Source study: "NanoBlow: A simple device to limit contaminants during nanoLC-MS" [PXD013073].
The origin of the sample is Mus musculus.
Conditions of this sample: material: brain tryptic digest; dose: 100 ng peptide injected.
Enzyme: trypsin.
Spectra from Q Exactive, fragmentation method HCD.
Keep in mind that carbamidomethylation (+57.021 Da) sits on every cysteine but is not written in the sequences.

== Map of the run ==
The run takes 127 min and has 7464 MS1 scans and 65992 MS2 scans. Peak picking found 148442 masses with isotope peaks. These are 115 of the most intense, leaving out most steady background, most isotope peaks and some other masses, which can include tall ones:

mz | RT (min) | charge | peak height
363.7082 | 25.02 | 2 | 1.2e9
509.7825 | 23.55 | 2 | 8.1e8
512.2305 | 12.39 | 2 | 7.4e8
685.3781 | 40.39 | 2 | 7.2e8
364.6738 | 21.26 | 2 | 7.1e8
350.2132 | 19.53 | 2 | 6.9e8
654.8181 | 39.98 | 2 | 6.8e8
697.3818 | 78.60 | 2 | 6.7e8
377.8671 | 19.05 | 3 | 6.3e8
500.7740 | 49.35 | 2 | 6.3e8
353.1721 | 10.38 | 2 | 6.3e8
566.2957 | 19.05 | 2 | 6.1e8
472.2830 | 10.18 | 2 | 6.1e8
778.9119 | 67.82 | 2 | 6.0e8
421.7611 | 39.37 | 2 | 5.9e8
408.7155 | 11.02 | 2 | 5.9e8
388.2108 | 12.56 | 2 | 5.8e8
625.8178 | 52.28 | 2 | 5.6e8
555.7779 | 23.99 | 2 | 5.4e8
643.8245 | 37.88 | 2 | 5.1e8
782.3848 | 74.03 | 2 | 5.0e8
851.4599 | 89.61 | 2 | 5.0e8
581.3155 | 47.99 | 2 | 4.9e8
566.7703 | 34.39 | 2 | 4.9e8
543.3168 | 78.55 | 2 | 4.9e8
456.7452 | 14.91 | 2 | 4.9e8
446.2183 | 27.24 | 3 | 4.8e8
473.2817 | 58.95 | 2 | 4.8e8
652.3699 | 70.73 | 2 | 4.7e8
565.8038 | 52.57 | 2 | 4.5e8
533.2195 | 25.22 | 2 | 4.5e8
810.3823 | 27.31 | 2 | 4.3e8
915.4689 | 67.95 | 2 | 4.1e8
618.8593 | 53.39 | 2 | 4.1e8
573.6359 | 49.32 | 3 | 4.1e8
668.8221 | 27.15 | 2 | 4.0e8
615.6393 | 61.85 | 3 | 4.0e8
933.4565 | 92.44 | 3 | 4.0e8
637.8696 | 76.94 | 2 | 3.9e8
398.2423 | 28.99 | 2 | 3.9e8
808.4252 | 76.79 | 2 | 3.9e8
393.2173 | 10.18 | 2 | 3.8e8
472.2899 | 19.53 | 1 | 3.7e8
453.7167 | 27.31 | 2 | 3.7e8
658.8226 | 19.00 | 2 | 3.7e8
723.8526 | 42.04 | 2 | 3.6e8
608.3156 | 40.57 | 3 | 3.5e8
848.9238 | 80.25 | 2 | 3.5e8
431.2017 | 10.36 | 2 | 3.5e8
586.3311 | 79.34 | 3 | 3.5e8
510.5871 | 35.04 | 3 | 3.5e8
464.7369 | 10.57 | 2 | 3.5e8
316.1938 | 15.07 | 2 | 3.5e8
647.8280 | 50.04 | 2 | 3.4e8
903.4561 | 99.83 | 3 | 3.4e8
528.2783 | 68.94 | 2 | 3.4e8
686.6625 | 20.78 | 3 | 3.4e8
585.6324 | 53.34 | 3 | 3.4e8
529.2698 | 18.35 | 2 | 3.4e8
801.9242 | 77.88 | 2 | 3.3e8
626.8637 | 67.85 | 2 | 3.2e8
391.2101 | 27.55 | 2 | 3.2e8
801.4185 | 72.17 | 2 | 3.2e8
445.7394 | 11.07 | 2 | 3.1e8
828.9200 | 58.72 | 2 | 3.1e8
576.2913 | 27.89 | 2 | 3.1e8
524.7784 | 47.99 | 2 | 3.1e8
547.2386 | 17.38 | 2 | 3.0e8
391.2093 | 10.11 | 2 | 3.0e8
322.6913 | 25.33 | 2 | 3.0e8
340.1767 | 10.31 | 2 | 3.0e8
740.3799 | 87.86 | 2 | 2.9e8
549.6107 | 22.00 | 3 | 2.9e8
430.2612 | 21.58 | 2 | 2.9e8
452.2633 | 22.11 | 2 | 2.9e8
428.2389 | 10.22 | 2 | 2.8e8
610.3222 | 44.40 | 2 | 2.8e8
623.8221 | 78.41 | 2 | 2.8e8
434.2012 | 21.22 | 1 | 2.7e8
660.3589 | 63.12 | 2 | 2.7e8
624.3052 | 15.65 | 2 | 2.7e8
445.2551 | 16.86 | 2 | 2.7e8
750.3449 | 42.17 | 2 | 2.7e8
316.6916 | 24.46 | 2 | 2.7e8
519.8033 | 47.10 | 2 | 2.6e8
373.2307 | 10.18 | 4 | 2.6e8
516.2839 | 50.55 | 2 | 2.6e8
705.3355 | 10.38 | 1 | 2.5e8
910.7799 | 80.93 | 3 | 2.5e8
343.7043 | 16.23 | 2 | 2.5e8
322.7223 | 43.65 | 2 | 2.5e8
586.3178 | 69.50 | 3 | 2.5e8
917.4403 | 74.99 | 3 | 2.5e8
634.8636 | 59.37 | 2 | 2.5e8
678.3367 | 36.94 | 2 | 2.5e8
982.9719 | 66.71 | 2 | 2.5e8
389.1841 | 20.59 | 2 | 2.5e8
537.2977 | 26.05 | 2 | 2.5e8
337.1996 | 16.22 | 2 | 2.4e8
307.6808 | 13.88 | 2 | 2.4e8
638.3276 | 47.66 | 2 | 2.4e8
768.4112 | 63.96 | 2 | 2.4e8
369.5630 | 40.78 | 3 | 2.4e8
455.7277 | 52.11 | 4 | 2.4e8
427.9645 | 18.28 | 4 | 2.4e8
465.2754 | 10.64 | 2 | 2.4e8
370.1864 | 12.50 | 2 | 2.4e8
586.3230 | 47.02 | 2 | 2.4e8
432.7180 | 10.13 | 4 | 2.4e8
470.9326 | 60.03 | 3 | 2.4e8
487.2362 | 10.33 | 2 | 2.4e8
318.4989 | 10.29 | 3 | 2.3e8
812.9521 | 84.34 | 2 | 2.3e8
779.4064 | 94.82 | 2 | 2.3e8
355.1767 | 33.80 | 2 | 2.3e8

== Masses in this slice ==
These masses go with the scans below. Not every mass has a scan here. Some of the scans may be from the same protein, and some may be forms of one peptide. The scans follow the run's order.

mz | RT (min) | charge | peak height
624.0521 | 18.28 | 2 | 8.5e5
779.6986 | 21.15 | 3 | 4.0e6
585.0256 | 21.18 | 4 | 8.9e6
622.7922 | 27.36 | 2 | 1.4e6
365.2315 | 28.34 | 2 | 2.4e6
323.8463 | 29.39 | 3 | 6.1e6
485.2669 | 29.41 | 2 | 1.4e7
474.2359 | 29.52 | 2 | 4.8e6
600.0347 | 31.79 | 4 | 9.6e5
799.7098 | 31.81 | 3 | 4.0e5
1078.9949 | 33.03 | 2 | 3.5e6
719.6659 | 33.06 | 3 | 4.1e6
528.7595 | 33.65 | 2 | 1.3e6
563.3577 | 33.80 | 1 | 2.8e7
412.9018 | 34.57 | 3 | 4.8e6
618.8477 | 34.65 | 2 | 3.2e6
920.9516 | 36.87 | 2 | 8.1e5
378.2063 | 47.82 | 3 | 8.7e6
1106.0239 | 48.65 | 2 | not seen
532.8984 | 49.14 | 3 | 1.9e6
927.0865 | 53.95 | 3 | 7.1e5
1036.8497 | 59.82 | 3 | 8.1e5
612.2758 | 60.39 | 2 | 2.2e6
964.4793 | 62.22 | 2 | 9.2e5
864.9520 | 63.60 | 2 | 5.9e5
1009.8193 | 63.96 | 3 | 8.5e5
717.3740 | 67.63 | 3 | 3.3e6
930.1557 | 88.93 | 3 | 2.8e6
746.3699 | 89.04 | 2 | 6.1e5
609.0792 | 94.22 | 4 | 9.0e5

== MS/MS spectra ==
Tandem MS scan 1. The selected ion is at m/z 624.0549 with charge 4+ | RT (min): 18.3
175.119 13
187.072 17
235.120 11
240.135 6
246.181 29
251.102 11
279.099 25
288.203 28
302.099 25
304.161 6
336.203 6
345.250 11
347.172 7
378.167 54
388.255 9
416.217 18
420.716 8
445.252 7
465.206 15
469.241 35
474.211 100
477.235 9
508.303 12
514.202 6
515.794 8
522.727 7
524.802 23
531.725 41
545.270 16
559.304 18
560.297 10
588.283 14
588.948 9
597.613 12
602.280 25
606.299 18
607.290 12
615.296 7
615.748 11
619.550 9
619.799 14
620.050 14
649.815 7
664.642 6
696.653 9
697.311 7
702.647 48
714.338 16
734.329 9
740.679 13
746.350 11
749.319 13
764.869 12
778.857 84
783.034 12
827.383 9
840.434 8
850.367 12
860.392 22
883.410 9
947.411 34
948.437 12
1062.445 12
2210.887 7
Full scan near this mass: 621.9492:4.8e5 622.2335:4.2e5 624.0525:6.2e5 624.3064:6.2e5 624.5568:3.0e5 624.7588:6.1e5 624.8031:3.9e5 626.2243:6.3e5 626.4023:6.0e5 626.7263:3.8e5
Leading candidate: RTQSSGQDGRPQEEPHAEDLQK
Confidence: 0.90
Ions assigned: y3 = 388.255 | y7²⁺ = 420.716 | y8²⁺ = 469.241 | y14³⁺ = 545.270 | b16³⁺ = 597.613 | y5-NH3 = 615.296 | precursor-H2O⁴⁺ = 619.550 | precursor-NH3⁴⁺ = 619.799 | precursor-NH3⁴⁺ M+1 = 620.050 | b12²⁺ = 649.815 | b19³⁺ = 702.647 | b13²⁺ = 714.338 | b14²⁺ = 778.857 | b21³⁺ = 783.034 | b15²⁺ = 827.383 | y7 = 840.434 | b8 = 860.392
Likely interfering peptide: ADDPTM(ox)GEGPDK/2 at m/z 624.76, with b2 = 187.072 | b3 = 302.099 | y4 = 416.217 | y6 = 602.280 | y7 = 749.319 | y8 = 850.367 | y9 = 947.411 | y10 = 1062.445

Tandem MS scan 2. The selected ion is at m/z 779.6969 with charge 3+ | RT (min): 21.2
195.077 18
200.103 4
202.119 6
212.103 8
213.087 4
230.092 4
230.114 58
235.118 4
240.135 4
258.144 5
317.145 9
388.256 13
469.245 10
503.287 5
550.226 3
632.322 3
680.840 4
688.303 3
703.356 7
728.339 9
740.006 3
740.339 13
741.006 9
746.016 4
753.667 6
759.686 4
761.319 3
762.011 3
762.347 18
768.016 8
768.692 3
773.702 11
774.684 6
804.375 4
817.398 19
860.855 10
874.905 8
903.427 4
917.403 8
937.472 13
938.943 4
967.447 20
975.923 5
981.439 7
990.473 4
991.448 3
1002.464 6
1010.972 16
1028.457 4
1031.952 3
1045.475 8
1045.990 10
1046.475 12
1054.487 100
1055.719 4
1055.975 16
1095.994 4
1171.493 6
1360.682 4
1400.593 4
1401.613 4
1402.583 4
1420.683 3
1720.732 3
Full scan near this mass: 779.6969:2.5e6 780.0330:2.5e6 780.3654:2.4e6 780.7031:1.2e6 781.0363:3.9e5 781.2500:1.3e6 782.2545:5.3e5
Leading candidate: TQSSGQDGRPQEEPHAEDLQK
Confidence: 0.99
Ions assigned: a2 = 202.119 | b2-H2O = 212.103 | b2-NH3 = 213.087 | b2 = 230.114 | int(PH) = 235.118 | y2-NH3 = 258.144 | b3 = 317.145 | y3 = 388.256 | y8²⁺ = 469.245 | y4 = 503.287 | int(PHAED) = 550.226 | y5 = 632.322 | y6 = 703.356 | b14-H2O²⁺ = 740.339 | y20³⁺ = 746.016 | b8 = 761.319 | precursor-H2O³⁺ = 773.702 | y14²⁺ = 817.398 | y15²⁺ = 874.905 | b9 = 917.403 | y8 = 937.472 | y16²⁺ = 938.943 | y17²⁺ = 967.447 | y18-NH3²⁺ = 1002.464 | y18²⁺ = 1010.972 | b19²⁺ = 1031.952 | y19-H2O²⁺ = 1045.475 | y19-NH3²⁺ = 1045.990 | y19²⁺ = 1054.487 | b20²⁺ = 1095.994 | b13 = 1400.593 | y12 = 1420.683

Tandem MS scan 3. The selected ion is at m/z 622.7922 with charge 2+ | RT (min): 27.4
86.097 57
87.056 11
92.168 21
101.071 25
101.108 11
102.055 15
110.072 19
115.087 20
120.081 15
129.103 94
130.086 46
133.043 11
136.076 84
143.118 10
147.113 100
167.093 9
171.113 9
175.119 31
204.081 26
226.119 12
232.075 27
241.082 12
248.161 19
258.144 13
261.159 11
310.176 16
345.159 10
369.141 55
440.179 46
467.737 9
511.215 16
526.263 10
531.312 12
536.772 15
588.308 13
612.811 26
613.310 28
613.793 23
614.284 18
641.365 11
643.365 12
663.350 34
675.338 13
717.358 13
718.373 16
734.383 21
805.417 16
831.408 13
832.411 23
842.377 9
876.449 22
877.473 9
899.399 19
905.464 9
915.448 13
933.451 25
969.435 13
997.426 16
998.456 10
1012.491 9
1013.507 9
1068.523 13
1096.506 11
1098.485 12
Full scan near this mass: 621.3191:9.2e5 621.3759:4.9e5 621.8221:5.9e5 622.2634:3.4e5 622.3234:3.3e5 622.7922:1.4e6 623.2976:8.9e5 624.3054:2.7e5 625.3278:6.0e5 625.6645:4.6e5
Leading candidate: (pyro)-QAEGAQSKADEK
Confidence: 0.90
Ions assigned: Q immonium = 101.071 | K immonium = 101.108 | E immonium = 102.055 | y1-H2O = 129.103 | y1-NH3 = 130.086 | y1 = 147.113 | y2-H2O = 258.144 | b4 = 369.141 | b5 = 440.179 | precursor-H2O²⁺ = 613.793 | precursor-NH3²⁺ = 614.284 | y7 = 805.417 | y8 = 876.449 | y9-H2O = 915.448 | y9 = 933.451 | b10 = 969.435 | b11 = 1098.485

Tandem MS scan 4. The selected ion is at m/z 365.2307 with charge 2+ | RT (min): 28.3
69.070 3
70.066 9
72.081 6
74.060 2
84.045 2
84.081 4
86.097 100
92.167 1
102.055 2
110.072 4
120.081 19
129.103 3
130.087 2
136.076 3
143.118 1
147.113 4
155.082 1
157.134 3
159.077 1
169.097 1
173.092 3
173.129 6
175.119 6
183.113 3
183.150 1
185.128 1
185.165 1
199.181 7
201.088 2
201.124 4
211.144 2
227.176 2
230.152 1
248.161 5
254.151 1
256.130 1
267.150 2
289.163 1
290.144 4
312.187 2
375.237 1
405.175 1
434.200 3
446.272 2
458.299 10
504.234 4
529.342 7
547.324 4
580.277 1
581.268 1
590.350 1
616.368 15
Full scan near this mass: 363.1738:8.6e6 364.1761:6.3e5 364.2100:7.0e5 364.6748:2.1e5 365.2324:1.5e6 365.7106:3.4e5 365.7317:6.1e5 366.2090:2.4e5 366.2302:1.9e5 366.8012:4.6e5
Leading candidate: ISAPLTK
Confidence: 0.98
Ions assigned: P immonium = 70.066 | T immonium = 74.060 | K-NH3 immonium = 84.081 | L/I immonium = 86.097 | y1-H2O = 129.103 | y1-NH3 = 130.087 | y1 = 147.113 | int(SA) = 159.077 | int(AP) = 169.097 | a2 = 173.129 | b2-H2O = 183.113 | int(PL-CO) = 183.150 | b2 = 201.124 | int(PL) = 211.144 | y2-H2O = 230.152 | y2 = 248.161 | b3-H2O = 254.151 | int(SAP) = 256.130 | y4 = 458.299 | y6 = 616.368

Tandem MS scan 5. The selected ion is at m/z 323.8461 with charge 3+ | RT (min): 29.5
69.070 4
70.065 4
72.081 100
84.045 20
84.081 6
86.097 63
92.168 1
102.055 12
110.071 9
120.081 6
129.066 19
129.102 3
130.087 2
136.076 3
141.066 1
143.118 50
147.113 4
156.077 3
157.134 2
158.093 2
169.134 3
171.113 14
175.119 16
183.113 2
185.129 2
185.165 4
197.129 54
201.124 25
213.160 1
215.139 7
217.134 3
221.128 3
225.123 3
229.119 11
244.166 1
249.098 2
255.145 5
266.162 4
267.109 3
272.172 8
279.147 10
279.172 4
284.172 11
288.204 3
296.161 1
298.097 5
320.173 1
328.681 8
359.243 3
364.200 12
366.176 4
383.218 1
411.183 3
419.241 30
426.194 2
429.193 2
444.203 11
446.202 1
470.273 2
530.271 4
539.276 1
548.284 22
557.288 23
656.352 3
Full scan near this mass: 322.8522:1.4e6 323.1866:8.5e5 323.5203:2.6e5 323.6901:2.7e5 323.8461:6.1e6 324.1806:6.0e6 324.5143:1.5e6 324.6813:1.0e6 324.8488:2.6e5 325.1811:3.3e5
Leading candidate: EIAVLCHK
Confidence: 0.99
Ions assigned: V immonium = 72.081 | E-H2O immonium = 84.045 | K-NH3 immonium = 84.081 | L/I immonium = 86.097 | a1 = 102.055 | H immonium = 110.071 | y1-H2O = 129.102 | y1-NH3 = 130.087 | int(AV-CO) = 143.118 | y1 = 147.113 | int(IA-CO) = 157.134 | int(AV) = 171.113 | int(IA) = 185.129 | int(VL-CO) = 185.165 | int(VL) = 213.160 | a2 = 215.139 | b2-H2O = 225.123 | y2-H2O = 266.162 | y4²⁺ = 279.147 | y2 = 284.172 | b3-H2O = 296.161 | int(CH) = 298.097 | y5²⁺ = 328.681 | y6²⁺ = 364.200 | int(LCH) = 411.183 | y3-H2O = 426.194 | y3 = 444.203 | y4-H2O = 539.276 | y4 = 557.288 | y5 = 656.352

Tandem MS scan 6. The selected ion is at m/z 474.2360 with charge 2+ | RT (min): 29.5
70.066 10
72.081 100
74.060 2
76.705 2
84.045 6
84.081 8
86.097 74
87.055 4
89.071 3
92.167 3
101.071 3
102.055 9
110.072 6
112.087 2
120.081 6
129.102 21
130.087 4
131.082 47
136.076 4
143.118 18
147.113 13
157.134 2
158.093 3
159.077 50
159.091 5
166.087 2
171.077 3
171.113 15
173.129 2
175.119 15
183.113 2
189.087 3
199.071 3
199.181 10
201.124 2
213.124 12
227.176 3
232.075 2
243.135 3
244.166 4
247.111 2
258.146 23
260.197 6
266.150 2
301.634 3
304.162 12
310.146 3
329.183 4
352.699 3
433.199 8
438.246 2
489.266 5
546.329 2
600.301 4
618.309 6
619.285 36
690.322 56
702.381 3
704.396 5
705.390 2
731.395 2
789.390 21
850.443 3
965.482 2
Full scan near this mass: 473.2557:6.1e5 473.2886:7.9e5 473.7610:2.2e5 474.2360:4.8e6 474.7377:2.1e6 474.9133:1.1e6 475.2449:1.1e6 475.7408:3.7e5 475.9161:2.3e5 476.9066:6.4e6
Leading candidate: SAVAWEER
Confidence: 0.99
Ions assigned: V immonium = 72.081 | E-H2O immonium = 84.045 | E immonium = 102.055 | R-NH3 immonium = 112.087 | a2 = 131.082 | int(AV-CO) = 143.118 | y1-NH3 = 158.093 | b2 = 159.077 | W immonium = 159.091 | int(AV) = 171.113 | y1 = 175.119 | b3 = 258.146 | y4-NH3²⁺ = 301.634 | y2 = 304.162 | y4²⁺ = 310.146 | b4 = 329.183 | y4 = 619.285 | y5 = 690.322 | y6 = 789.390

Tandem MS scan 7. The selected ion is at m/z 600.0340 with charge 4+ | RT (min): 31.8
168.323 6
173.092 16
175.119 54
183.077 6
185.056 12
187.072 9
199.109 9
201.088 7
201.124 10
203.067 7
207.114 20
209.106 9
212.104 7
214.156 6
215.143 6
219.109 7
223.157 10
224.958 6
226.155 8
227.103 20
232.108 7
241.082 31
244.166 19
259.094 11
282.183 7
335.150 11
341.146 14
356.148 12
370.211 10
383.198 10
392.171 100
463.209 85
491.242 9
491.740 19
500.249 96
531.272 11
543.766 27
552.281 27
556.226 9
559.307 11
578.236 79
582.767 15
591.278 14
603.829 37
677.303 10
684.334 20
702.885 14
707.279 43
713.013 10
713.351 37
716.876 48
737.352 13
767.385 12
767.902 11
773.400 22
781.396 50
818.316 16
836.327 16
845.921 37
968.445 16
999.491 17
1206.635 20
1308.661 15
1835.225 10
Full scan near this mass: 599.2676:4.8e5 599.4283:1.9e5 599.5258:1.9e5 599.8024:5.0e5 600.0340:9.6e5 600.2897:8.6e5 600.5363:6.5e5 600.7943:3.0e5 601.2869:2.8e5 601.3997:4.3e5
Leading candidate: GPVEEEKRPLAPEEEEDAGCR
Confidence: 0.99
Ions assigned: y1 = 175.119 | int(DA) = 187.072 | int(PE-CO) = 199.109 | a3 = 226.155 | int(PE) = 227.103 | y4²⁺ = 232.108 | int(EE-H2O) = 241.082 | int(EE) = 259.094 | int(PLA) = 282.183 | y2 = 335.150 | int(PEE) = 356.148 | y3 = 392.171 | y4 = 463.209 | b10-H2O²⁺ = 559.307 | y5 = 578.236 | b11²⁺ = 603.829 | y6 = 707.279 | b13²⁺ = 716.876 | b14²⁺ = 781.396 | y7-H2O = 818.316 | y7 = 836.327 | b15²⁺ = 845.921

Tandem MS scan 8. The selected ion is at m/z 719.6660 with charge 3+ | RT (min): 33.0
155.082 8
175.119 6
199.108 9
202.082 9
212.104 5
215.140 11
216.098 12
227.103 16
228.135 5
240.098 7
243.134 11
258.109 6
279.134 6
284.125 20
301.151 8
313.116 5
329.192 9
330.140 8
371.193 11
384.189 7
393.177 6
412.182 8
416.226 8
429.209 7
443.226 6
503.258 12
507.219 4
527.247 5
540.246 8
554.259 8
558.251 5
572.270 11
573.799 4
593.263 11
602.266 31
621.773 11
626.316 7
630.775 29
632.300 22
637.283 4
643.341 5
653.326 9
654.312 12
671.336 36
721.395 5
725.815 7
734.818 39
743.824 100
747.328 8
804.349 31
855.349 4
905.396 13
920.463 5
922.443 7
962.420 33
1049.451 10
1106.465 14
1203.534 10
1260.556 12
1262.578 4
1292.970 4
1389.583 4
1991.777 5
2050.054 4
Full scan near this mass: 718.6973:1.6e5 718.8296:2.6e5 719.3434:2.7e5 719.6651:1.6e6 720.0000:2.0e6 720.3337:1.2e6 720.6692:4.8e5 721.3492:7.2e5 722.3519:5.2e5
Leading candidate: LEQSNVPEGPGSGTGDESSGPR
Confidence: 0.99
Ions assigned: int(GP) = 155.082 | y1 = 175.119 | int(PE-CO) = 199.108 | int(SN) = 202.082 | int(GPG) = 212.104 | a2 = 215.140 | int(QS) = 216.098 | int(PE) = 227.103 | int(EQ-H2O) = 240.098 | b2 = 243.134 | int(EQ) = 258.109 | int(PEG) = 284.125 | int(SNV) = 301.151 | y3 = 329.192 | int(QSN) = 330.140 | b3 = 371.193 | y4 = 416.226 | int(QSNV) = 429.209 | y5 = 503.258 | b5-H2O = 554.259 | b5 = 572.270 | y13-H2O²⁺ = 593.263 | y13²⁺ = 602.266 | y14-H2O²⁺ = 621.773 | y14²⁺ = 630.775 | y6 = 632.300 | a6 = 643.341 | b6-H2O = 653.326 | b6-NH3 = 654.312 | b6 = 671.336 | y16-H2O²⁺ = 734.818 | y16²⁺ = 743.824 | y7 = 747.328 | y8 = 804.349 | y9 = 905.396 | y10 = 962.420 | y11 = 1049.451 | y12 = 1106.465 | y13 = 1203.534 | y14 = 1260.556 | y15 = 1389.583

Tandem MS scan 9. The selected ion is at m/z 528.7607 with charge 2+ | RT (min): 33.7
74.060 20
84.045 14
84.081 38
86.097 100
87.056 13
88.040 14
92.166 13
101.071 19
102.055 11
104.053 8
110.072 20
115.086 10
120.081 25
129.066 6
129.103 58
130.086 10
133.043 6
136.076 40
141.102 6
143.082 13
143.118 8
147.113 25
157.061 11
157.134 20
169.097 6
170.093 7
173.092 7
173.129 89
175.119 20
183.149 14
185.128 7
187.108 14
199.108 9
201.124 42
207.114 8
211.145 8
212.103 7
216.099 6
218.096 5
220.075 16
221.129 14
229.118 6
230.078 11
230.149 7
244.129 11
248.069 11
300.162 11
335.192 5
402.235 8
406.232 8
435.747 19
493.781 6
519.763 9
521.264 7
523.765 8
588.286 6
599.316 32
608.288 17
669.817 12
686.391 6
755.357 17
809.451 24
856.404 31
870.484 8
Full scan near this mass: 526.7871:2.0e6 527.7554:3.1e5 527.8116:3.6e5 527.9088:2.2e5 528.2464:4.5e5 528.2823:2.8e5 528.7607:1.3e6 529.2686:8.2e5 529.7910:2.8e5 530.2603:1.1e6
Leading candidate: SLTFSDASTK
Confidence: 0.90
Ions assigned: T immonium = 74.060 | K-NH3 immonium = 84.081 | L/I immonium = 86.097 | D immonium = 88.040 | F immonium = 120.081 | y1-H2O = 129.103 | y1-NH3 = 130.086 | y1 = 147.113 | a2 = 173.129 | b2 = 201.124 | y2-H2O = 230.149 | y3 = 335.192 | y4 = 406.232 | precursor-H2O²⁺ = 519.763 | y6 = 608.288 | y7 = 755.357 | y8 = 856.404

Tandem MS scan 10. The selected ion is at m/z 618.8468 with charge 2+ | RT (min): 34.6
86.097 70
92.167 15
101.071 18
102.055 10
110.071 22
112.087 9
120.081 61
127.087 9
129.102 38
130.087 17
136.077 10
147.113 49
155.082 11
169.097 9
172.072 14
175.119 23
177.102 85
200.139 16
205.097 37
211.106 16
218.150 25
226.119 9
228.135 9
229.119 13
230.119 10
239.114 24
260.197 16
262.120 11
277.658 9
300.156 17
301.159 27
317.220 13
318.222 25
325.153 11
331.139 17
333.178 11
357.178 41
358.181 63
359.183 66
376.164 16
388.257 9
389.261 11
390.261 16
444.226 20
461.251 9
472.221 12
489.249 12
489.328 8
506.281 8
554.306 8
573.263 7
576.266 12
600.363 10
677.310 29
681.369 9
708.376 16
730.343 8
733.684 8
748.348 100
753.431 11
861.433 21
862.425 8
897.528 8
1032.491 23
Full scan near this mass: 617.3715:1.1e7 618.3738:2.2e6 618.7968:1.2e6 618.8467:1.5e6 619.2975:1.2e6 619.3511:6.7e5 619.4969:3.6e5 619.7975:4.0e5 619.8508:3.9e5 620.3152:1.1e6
Leading candidate: THTHIVIPYR
Confidence: 0.90
Ions assigned: L/I immonium = 86.097 | H immonium = 110.071 | R-NH3 immonium = 112.087 | Y immonium = 136.077 | y1 = 175.119 | b2 = 239.114 | y7 = 897.528
Likely interfering peptide: GFGNIATNEDAK/2 at m/z 618.80, with y1 = 147.113 | b2 = 205.097 | y2 = 218.150 | b3 = 262.120 | y3 = 333.178 | b4 = 376.164 | b5 = 489.249 | y5 = 576.266 | y6 = 677.310 | y7 = 748.348 | y8 = 861.433 | y10 = 1032.491

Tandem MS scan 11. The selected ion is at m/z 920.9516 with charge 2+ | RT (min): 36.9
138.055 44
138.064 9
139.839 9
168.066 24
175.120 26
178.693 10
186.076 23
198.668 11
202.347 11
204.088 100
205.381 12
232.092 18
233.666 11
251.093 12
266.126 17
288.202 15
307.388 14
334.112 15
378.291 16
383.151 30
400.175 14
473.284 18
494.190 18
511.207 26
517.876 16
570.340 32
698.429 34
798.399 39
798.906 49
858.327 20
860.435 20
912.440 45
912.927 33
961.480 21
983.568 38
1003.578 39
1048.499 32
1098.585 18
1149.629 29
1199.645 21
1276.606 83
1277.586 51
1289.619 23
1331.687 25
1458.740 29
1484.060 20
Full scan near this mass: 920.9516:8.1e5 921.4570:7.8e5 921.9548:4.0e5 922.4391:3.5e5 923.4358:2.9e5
Leading candidate: NMHQMTDGLDKPGQIR
Confidence: 0.99
Ions assigned: y1 = 175.120 | y2 = 288.202 | b3 = 383.151 | y4 = 473.284 | b4-NH3 = 494.190 | b4 = 511.207 | y5 = 570.340 | y6 = 698.429 | y14²⁺ = 798.399 | y14²⁺ M+1 = 798.906 | b7 = 858.327 | precursor-NH3²⁺ = 912.440 | y9 = 983.568 | y10 = 1098.585 | y11 = 1199.645 | y13 = 1458.740

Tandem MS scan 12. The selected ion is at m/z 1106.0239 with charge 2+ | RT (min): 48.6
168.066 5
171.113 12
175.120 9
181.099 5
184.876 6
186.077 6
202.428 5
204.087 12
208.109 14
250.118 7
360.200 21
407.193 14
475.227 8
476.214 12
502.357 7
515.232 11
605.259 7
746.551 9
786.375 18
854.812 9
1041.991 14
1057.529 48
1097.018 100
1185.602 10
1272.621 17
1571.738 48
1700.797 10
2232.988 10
Leading candidate: QPPTSEPMASQPEGSLVDGQR
Confidence: 0.90
Ions assigned: y1 = 175.120 | b2-H2O = 208.109 | y3 = 360.200 | b4-NH3 = 407.193 | y4 = 475.227 | int(PMASQ) = 515.232 | y15²⁺ = 786.375 | y20²⁺ = 1041.991 | y10 = 1057.529 | precursor-H2O²⁺ = 1097.018 | y12 = 1272.621 | y15 = 1571.738 | y16 = 1700.797

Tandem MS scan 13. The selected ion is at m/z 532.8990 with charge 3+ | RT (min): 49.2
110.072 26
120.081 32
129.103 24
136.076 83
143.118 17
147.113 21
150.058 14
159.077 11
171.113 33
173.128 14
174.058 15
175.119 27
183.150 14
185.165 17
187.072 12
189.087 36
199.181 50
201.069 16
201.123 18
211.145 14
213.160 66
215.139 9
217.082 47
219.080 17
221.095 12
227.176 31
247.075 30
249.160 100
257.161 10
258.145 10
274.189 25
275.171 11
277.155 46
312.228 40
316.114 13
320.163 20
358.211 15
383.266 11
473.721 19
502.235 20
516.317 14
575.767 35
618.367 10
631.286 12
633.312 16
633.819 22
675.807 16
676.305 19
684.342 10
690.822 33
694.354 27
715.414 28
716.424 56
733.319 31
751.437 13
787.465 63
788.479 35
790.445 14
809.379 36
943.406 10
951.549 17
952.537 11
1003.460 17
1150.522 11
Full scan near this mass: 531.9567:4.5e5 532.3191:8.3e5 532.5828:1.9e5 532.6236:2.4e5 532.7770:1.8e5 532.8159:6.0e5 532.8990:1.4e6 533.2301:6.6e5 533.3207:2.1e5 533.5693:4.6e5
Leading candidate: MDAEFGHDSGFEVR
Confidence: 0.99
Ions assigned: H immonium = 110.072 | F immonium = 120.081 | y1 = 175.119 | a2 = 219.080 | b2 = 247.075 | y2-NH3 = 257.161 | y2 = 274.189 | int(DAE) = 316.114 | y8²⁺ = 473.721 | y9²⁺ = 502.235 | y10²⁺ = 575.767 | y11-H2O²⁺ = 631.286 | y12²⁺ = 675.807 | y12²⁺ M+1 = 676.305 | y6 = 694.354 | y13²⁺ = 733.319 | y7 = 809.379 | y9 = 1003.460 | y10 = 1150.522

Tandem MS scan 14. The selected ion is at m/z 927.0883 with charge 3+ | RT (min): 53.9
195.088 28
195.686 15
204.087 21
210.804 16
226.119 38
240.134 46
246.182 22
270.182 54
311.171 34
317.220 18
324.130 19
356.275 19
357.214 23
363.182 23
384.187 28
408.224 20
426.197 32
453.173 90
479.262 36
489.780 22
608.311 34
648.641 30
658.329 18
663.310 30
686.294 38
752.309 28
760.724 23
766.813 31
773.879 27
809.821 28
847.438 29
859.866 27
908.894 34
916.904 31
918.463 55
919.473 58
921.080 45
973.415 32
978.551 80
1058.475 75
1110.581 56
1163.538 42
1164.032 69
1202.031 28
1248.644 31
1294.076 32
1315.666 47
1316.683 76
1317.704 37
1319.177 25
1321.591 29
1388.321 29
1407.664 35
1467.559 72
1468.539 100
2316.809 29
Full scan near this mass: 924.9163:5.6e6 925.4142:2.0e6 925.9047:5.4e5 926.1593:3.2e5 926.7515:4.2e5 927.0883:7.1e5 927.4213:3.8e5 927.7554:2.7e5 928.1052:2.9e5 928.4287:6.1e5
Leading candidate: HGEEPLPSEEEHCSVVEVTEEEVK via the M+1 peak
Confidence: 0.90
Ions assigned: b2 = 195.088 | y2 = 246.182 | b3 = 324.130 | y3-H2O = 357.214 | b4 = 453.173 | b6 = 663.310 | b12²⁺ = 686.294 | b14²⁺ = 809.821 | b16²⁺ = 908.894 | precursor-NH3³⁺ = 921.080 | b17²⁺ = 973.415 | y18²⁺ = 1058.475 | y20²⁺ = 1163.538 | y20²⁺ M+1 = 1164.032 | y12 = 1407.664

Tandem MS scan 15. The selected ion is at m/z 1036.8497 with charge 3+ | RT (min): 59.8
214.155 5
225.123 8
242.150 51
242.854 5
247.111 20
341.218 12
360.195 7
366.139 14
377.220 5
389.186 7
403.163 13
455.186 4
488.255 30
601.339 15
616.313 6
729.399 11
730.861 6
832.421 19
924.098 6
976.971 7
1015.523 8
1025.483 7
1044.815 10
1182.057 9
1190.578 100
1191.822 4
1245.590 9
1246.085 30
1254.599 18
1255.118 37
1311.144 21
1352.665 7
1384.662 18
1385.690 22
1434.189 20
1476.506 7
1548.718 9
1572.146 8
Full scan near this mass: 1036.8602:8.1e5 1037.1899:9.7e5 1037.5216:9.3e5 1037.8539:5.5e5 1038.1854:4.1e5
Leading candidate: LQVM(ox)IQPSEDIVRPENGPEQPQAGSSASK
Confidence: 0.60
Ions assigned: a2 = 214.155 | b2-NH3 = 225.123 | b2 = 242.150 | int(VM(ox)) = 247.111 | b3 = 341.218 | int(VM(ox)I) = 360.195 | int(M(ox)IQ) = 389.186 | b4 = 488.255 | b5 = 601.339 | b6 = 729.399 | y9 = 832.421 | y23-NH3²⁺ = 1182.057 | y23²⁺ = 1190.578 | y24-H2O²⁺ = 1245.590 | y24-NH3²⁺ = 1246.085 | y24²⁺ = 1254.599 | y25²⁺ = 1311.144 | b12-NH3 = 1352.665 | y26²⁺ = 1384.662 | y27²⁺ = 1434.189

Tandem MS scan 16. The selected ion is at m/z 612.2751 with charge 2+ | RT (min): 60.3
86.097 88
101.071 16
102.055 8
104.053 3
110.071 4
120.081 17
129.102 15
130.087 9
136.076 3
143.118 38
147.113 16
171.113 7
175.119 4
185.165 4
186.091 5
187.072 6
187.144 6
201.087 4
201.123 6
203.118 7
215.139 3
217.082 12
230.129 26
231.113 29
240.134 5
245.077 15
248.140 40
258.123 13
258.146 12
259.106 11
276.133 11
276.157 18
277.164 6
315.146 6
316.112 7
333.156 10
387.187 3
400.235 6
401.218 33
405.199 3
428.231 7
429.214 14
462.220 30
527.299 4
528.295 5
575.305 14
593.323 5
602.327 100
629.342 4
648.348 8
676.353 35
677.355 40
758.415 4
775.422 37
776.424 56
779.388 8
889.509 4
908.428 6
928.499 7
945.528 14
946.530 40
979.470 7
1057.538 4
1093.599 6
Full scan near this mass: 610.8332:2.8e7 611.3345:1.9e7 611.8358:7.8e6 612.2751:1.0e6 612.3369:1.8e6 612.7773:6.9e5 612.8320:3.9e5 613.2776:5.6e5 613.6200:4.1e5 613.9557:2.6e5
Leading candidate: DEAEMSSWLR
Confidence: 0.99
Ions assigned: L/I immonium = 86.097 | E immonium = 102.055 | M immonium = 104.053 | y1 = 175.119 | a2 = 217.082 | b2 = 245.077 | b3 = 316.112 | y5 = 648.348 | y6 = 779.388 | y7 = 908.428 | y8 = 979.470
Likely interfering peptide: QFGIVTIGEEK/2 at m/z 610.84, with y1 = 147.113 | b2 = 276.133 | y2 = 276.157 | b3 = 333.156 | y3 = 405.199 | y4 = 462.220 | y5 = 575.305 | y6 = 676.353 | y7 = 775.422 | y9 = 945.528

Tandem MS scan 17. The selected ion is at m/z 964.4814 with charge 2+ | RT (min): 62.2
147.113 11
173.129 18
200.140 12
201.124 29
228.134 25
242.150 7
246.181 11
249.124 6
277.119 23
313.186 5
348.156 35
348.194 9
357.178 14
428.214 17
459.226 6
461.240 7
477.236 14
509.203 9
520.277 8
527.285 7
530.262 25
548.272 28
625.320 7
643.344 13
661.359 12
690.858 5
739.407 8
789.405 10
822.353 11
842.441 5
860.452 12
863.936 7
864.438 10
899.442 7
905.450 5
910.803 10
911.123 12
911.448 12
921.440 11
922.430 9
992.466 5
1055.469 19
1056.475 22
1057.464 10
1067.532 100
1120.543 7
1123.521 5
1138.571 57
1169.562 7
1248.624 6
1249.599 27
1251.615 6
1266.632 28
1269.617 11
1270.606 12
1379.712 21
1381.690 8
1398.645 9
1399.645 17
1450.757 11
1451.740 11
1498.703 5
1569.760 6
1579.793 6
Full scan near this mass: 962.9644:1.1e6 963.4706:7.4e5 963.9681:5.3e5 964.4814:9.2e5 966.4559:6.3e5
Leading candidate: TVFEALQAPACHENLVK via the M+1 peak
Confidence: 0.90
Ions assigned: y1 = 147.113 | a2 = 173.129 | int(NL-CO) = 200.140 | b2 = 201.124 | int(NL) = 228.134 | int(LQ) = 242.150 | y2 = 246.181 | int(FE-CO) = 249.124 | int(FE) = 277.119 | int(ALQ) = 313.186 | int(FEA) = 348.156 | b3 = 348.194 | int(ENL) = 357.178 | b4-H2O = 459.226 | int(FEAL) = 461.240 | b4 = 477.236 | a5 = 520.277 | b5-H2O = 530.262 | b5 = 548.272 | b6-H2O = 643.344 | b6 = 661.359 | y6 = 739.407 | b8-H2O = 842.441 | b8 = 860.452 | y15²⁺ = 863.936 | y15²⁺ M+1 = 864.438 | y7 = 899.442 | y9 = 1067.532 | y10 = 1138.571 | y11-H2O = 1248.624 | y11-NH3 = 1249.599 | y11 = 1266.632 | y12 = 1379.712 | y13 = 1450.757 | y14 = 1579.793

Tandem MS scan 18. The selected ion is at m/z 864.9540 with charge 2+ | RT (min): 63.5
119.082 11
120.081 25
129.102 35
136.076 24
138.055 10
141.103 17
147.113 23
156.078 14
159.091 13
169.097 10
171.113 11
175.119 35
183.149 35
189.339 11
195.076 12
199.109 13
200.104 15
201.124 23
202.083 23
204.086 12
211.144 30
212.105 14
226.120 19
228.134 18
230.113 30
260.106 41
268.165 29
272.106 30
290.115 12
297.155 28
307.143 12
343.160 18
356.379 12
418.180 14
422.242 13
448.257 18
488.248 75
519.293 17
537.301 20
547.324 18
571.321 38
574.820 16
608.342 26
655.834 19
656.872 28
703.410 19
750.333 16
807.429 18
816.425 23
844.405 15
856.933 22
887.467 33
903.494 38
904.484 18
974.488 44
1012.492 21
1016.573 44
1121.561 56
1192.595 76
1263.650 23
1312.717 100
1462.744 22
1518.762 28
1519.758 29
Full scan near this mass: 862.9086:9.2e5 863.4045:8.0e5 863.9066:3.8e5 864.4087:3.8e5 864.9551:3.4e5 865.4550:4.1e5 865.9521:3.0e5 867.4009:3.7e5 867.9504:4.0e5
Leading candidate: PLGPTAAFSASQIPSER
Confidence: 0.99
Ions assigned: F immonium = 120.081 | y1 = 175.119 | a2 = 183.149 | b2 = 211.144 | b3 = 268.165 | b5-H2O = 448.257 | y4 = 488.248 | b6-H2O = 519.293 | b6 = 537.301 | b7 = 608.342 | y16-H2O²⁺ = 807.429 | y7 = 816.425 | y8 = 887.467 | y9 = 974.488 | y10 = 1121.561 | y11 = 1192.595 | y12 = 1263.650 | y15 = 1518.762 | y15 M+1 = 1519.758

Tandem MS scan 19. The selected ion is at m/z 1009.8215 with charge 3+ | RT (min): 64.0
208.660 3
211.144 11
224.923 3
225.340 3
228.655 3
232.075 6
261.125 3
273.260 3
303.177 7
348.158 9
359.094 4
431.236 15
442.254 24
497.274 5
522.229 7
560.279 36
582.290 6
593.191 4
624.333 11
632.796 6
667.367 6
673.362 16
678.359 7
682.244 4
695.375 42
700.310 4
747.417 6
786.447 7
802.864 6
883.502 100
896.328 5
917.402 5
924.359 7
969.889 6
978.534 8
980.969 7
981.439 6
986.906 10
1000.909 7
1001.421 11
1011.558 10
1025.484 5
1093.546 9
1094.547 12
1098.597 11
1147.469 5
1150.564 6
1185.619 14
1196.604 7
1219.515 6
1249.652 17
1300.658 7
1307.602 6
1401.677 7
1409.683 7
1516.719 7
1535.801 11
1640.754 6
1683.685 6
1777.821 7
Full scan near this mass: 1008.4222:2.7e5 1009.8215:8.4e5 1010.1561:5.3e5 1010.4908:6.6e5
Leading candidate: LPPSTQAPSVN(deam)GVCTDTDSSQPLLEQQR via the M+1 peak
Confidence: 0.90
Ions assigned: b2 = 211.144 | y2 = 303.177 | y3 = 431.236 | y7²⁺ = 442.254 | y8-H2O²⁺ = 497.274 | y4 = 560.279 | int(PPSTQA) = 582.290 | b6 = 624.333 | y5 = 673.362 | b7-NH3 = 678.359 | b7 = 695.375 | y6 = 786.447 | y7 = 883.502 | b10 = 978.534 | y8 = 1011.558 | b11 = 1093.546 | b11 M+1 = 1094.547 | y9 = 1098.597 | b12 = 1150.564 | y10 = 1185.619 | b13 = 1249.652 | y11 = 1300.658 | y24-H2O²⁺ = 1307.602 | y12 = 1401.677 | b14 = 1409.683 | y13 = 1516.719 | y15 = 1777.821

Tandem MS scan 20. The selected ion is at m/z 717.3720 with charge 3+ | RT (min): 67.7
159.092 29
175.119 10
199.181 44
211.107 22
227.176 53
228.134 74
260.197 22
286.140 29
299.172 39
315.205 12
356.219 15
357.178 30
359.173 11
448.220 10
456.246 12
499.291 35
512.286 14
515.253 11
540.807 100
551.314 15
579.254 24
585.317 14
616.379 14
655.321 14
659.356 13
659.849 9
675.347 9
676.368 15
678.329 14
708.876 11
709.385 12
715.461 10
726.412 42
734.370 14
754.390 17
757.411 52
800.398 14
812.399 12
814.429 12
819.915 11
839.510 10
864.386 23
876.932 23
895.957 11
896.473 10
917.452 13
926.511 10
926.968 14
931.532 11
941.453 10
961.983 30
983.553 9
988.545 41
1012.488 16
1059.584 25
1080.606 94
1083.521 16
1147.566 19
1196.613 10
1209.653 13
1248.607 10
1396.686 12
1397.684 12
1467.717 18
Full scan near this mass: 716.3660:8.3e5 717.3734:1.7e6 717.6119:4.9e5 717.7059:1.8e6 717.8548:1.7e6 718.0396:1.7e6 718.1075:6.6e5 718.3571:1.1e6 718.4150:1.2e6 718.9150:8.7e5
Leading candidate: VQAVDAVAAELAAEHYHDIK
Confidence: 0.99
Ions assigned: b2-NH3 = 211.107 | b2 = 228.134 | y2 = 260.197 | int(AVD) = 286.140 | b3 = 299.172 | int(AVDA) = 357.178 | y4 = 512.286 | y5 = 675.347 | y13²⁺ = 734.370 | y6 = 812.399 | b16²⁺ = 819.915 | y16²⁺ = 876.932 | y17-H2O²⁺ = 917.452 | y7 = 941.453 | y18²⁺ = 961.983 | y8 = 1012.488 | y9 = 1083.521 | y10 = 1196.613 | b13 = 1209.653 | y12 = 1396.686 | y12 M+1 = 1397.684 | y13 = 1467.717

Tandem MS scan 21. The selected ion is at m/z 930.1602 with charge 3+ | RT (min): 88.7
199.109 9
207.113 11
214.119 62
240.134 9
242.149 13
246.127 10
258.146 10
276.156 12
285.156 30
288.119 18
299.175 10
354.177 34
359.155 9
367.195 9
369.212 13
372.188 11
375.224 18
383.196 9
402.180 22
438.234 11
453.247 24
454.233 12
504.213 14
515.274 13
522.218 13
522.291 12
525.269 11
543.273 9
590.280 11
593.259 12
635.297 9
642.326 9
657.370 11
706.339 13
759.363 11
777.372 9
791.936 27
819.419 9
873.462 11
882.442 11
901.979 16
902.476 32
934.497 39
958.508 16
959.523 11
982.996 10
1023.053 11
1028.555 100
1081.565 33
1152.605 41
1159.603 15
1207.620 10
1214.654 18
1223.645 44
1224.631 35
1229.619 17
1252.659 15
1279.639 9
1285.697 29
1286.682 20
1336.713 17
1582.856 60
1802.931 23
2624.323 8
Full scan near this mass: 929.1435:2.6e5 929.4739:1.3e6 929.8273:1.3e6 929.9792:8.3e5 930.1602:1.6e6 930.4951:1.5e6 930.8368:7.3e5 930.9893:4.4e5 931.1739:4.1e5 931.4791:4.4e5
Leading candidate: NVASVCLQ(deam)IGYPTVASVPHSIINGYK
Confidence: 0.90
Other contenders: NVASVCLQIGYPTVASVPHSIINGYK via the M+1 peak, probability 0.10
A deamidated peptide is hard to tell from a heavier isotope of the unmodified one.
Ions assigned, assuming the first: int(PT) = 199.109 | b2 = 214.119 | int(VAS-H2O) = 240.134 | int(VAS) = 258.146 | b3 = 285.156 | b4-H2O = 354.177 | y3 = 367.195 | int(PTVA) = 369.212 | b4 = 372.188 | b5-H2O = 453.247 | b5-NH3 = 454.233 | y15²⁺ = 791.936 | y16²⁺ = 873.462 | y17²⁺ = 901.979 | y17²⁺ M+1 = 902.476 | y18²⁺ = 958.508 | y19²⁺ = 1023.053 | y9 = 1028.555 | y21²⁺ = 1159.603 | y11 = 1214.654 | y23²⁺ = 1252.659 | y24-NH3²⁺ = 1279.639 | y12 = 1285.697 | y15 = 1582.856 | y17 = 1802.931 | b25-H2O = 2624.323

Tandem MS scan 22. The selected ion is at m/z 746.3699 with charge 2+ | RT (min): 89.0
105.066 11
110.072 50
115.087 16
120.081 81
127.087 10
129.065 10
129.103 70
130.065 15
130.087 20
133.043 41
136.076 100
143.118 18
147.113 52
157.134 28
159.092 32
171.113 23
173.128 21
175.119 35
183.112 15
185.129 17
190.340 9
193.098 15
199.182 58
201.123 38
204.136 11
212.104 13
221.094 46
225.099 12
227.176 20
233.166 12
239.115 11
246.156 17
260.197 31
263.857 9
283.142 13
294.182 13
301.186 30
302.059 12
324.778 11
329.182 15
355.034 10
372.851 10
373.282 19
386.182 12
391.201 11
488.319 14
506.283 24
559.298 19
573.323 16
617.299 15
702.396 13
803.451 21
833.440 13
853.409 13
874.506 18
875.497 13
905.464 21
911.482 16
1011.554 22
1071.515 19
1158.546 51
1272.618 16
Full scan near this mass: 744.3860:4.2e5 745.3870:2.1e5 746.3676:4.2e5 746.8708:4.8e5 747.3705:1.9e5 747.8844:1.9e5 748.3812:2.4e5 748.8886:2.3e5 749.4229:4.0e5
Leading candidate: YGLSCEDFFILK
Confidence: 0.99
Ions assigned: F immonium = 120.081 | y1-H2O = 129.103 | y1-NH3 = 130.087 | C(cam) immonium = 133.043 | Y immonium = 136.076 | y1 = 147.113 | a2 = 193.098 | b2 = 221.094 | y2 = 260.197 | y3 = 373.282 | y7 = 911.482 | y8 = 1071.515 | y9 = 1158.546

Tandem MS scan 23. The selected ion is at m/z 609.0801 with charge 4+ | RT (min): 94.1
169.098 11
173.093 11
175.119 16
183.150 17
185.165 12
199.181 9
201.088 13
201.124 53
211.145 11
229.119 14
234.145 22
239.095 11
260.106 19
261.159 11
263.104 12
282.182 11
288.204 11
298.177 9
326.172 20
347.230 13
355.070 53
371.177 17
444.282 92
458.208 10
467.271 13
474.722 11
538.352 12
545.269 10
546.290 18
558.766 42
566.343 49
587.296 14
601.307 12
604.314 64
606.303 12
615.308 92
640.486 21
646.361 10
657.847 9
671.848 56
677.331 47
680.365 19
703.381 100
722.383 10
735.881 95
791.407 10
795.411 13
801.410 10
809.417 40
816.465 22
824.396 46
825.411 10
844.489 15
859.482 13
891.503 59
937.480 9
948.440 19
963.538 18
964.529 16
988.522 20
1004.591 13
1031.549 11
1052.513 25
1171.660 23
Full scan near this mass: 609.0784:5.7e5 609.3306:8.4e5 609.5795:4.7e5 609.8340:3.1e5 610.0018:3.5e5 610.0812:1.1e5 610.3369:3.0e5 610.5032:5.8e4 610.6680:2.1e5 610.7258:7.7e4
Leading candidate: AEQPHTFHPALLQFLVCPLSK
Confidence: 0.99
Ions assigned: int(PA) = 169.098 | a2 = 173.093 | int(PL-CO) = 183.150 | b2 = 201.088 | int(LS) = 201.124 | int(PL) = 211.145 | y2 = 234.145 | int(VC) = 260.106 | int(FL) = 261.159 | int(PAL) = 282.182 | int(PLS) = 298.177 | y3 = 347.230 | int(CPL) = 371.177 | y4 = 444.282 | int(CPLS) = 458.208 | b8²⁺ = 474.722 | b10²⁺ = 558.766 | y5-NH3 = 587.296 | y5 = 604.314 | b11-H2O²⁺ = 606.303 | b11²⁺ = 615.308 | b12²⁺ = 671.848 | y6 = 703.381 | b13²⁺ = 735.881 | b14²⁺ = 809.417 | y7 = 816.465 | b8 = 948.440 | y8 = 963.538

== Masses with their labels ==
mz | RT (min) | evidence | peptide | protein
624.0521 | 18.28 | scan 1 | RTQSSGQDGRPQEEPHAEDLQK | Pip5k1c
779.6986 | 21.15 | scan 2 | TQSSGQDGRPQEEPHAEDLQK | Pip5k1c
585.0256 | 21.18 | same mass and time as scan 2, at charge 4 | TQSSGQDGRPQEEPHAEDLQK | Pip5k1c
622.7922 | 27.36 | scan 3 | (pyro)-QAEGAQSKADEK | Pip5k1c
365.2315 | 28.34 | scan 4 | ISAPLTK | Flot2
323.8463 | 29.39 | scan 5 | EIAVLCHK | Amph
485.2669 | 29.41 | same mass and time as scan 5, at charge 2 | EIAVLCHK | Amph
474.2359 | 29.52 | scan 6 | SAVAWEER | Sptbn2
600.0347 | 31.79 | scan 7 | GPVEEEKRPLAPEEEEDAGCR | Fam131b
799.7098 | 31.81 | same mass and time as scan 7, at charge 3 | GPVEEEKRPLAPEEEEDAGCR | Fam131b
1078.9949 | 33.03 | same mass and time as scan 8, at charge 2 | LEQSNVPEGPGSGTGDESSGPR | Sptbn2
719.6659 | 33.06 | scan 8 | LEQSNVPEGPGSGTGDESSGPR | Sptbn2
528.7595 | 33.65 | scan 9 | SLTFSDASTK | Grm1
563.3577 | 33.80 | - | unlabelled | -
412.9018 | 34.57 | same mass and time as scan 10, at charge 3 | THTHIVIPYR | App
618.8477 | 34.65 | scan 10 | THTHIVIPYR | App
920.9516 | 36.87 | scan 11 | NMHQMTDGLDKPGQIR | Slc6a1
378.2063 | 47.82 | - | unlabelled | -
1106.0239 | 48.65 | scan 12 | QPPTSEPMASQPEGSLVDGQR | Sptbn2
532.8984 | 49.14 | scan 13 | MDAEFGHDSGFEVR | App
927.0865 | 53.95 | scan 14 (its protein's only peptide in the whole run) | HGEEPLPSEEEHCSVVEVTEEEVK via the M+1 peak | Camkk1 (rests on one peptide)
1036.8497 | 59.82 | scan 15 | LQVM(ox)IQPSEDIVRPENGPEQPQAGSSASK (uncertain) | Slc6a1, if the peptide is right
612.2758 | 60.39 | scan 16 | DEAEMSSWLR | Sptbn2
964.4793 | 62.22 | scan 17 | TVFEALQAPACHENLVK via the M+1 peak | Ap2a2
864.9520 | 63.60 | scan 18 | PLGPTAAFSASQIPSER | Pip5k1c
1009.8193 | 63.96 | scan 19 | LPPSTQAPSVN(deam)GVCTDTDSSQPLLEQQR via the M+1 peak | Sptbn2
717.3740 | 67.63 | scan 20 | VQAVDAVAAELAAEHYHDIK | Sptbn2
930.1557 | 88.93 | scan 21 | NVASVCLQ(deam)IGYPTVASVPHSIINGYK | Rplp0
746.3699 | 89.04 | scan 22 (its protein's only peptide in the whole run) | YGLSCEDFFILK | Napepld (rests on one peptide)
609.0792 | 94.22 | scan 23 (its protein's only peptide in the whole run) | AEQPHTFHPALLQFLVCPLSK | Pyurf (rests on one peptide)

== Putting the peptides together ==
- Scans 1, 2, 3 and 18: 4 peptides of Phosphatidylinositol 4-phosphate 5-kinase type-1 gamma (Pip5k1c, O70161). These scans cover residues 334-345, 467-483 and 551-572 of its 661 residues.
- Scans 6, 8, 12, 16, 19 and 20: 6 peptides of Spectrin beta chain (Sptbn2, Q68FG2). These scans cover residues 481-500, 2061-2068, 2097-2117, 2130-2179 and 2312-2321 of its 2388 residues.
- Scans 10 and 13: 2 peptides of Amyloid-beta precursor protein (App, P12023). These scans cover residues 107-116 and 671-684 of its 770 residues.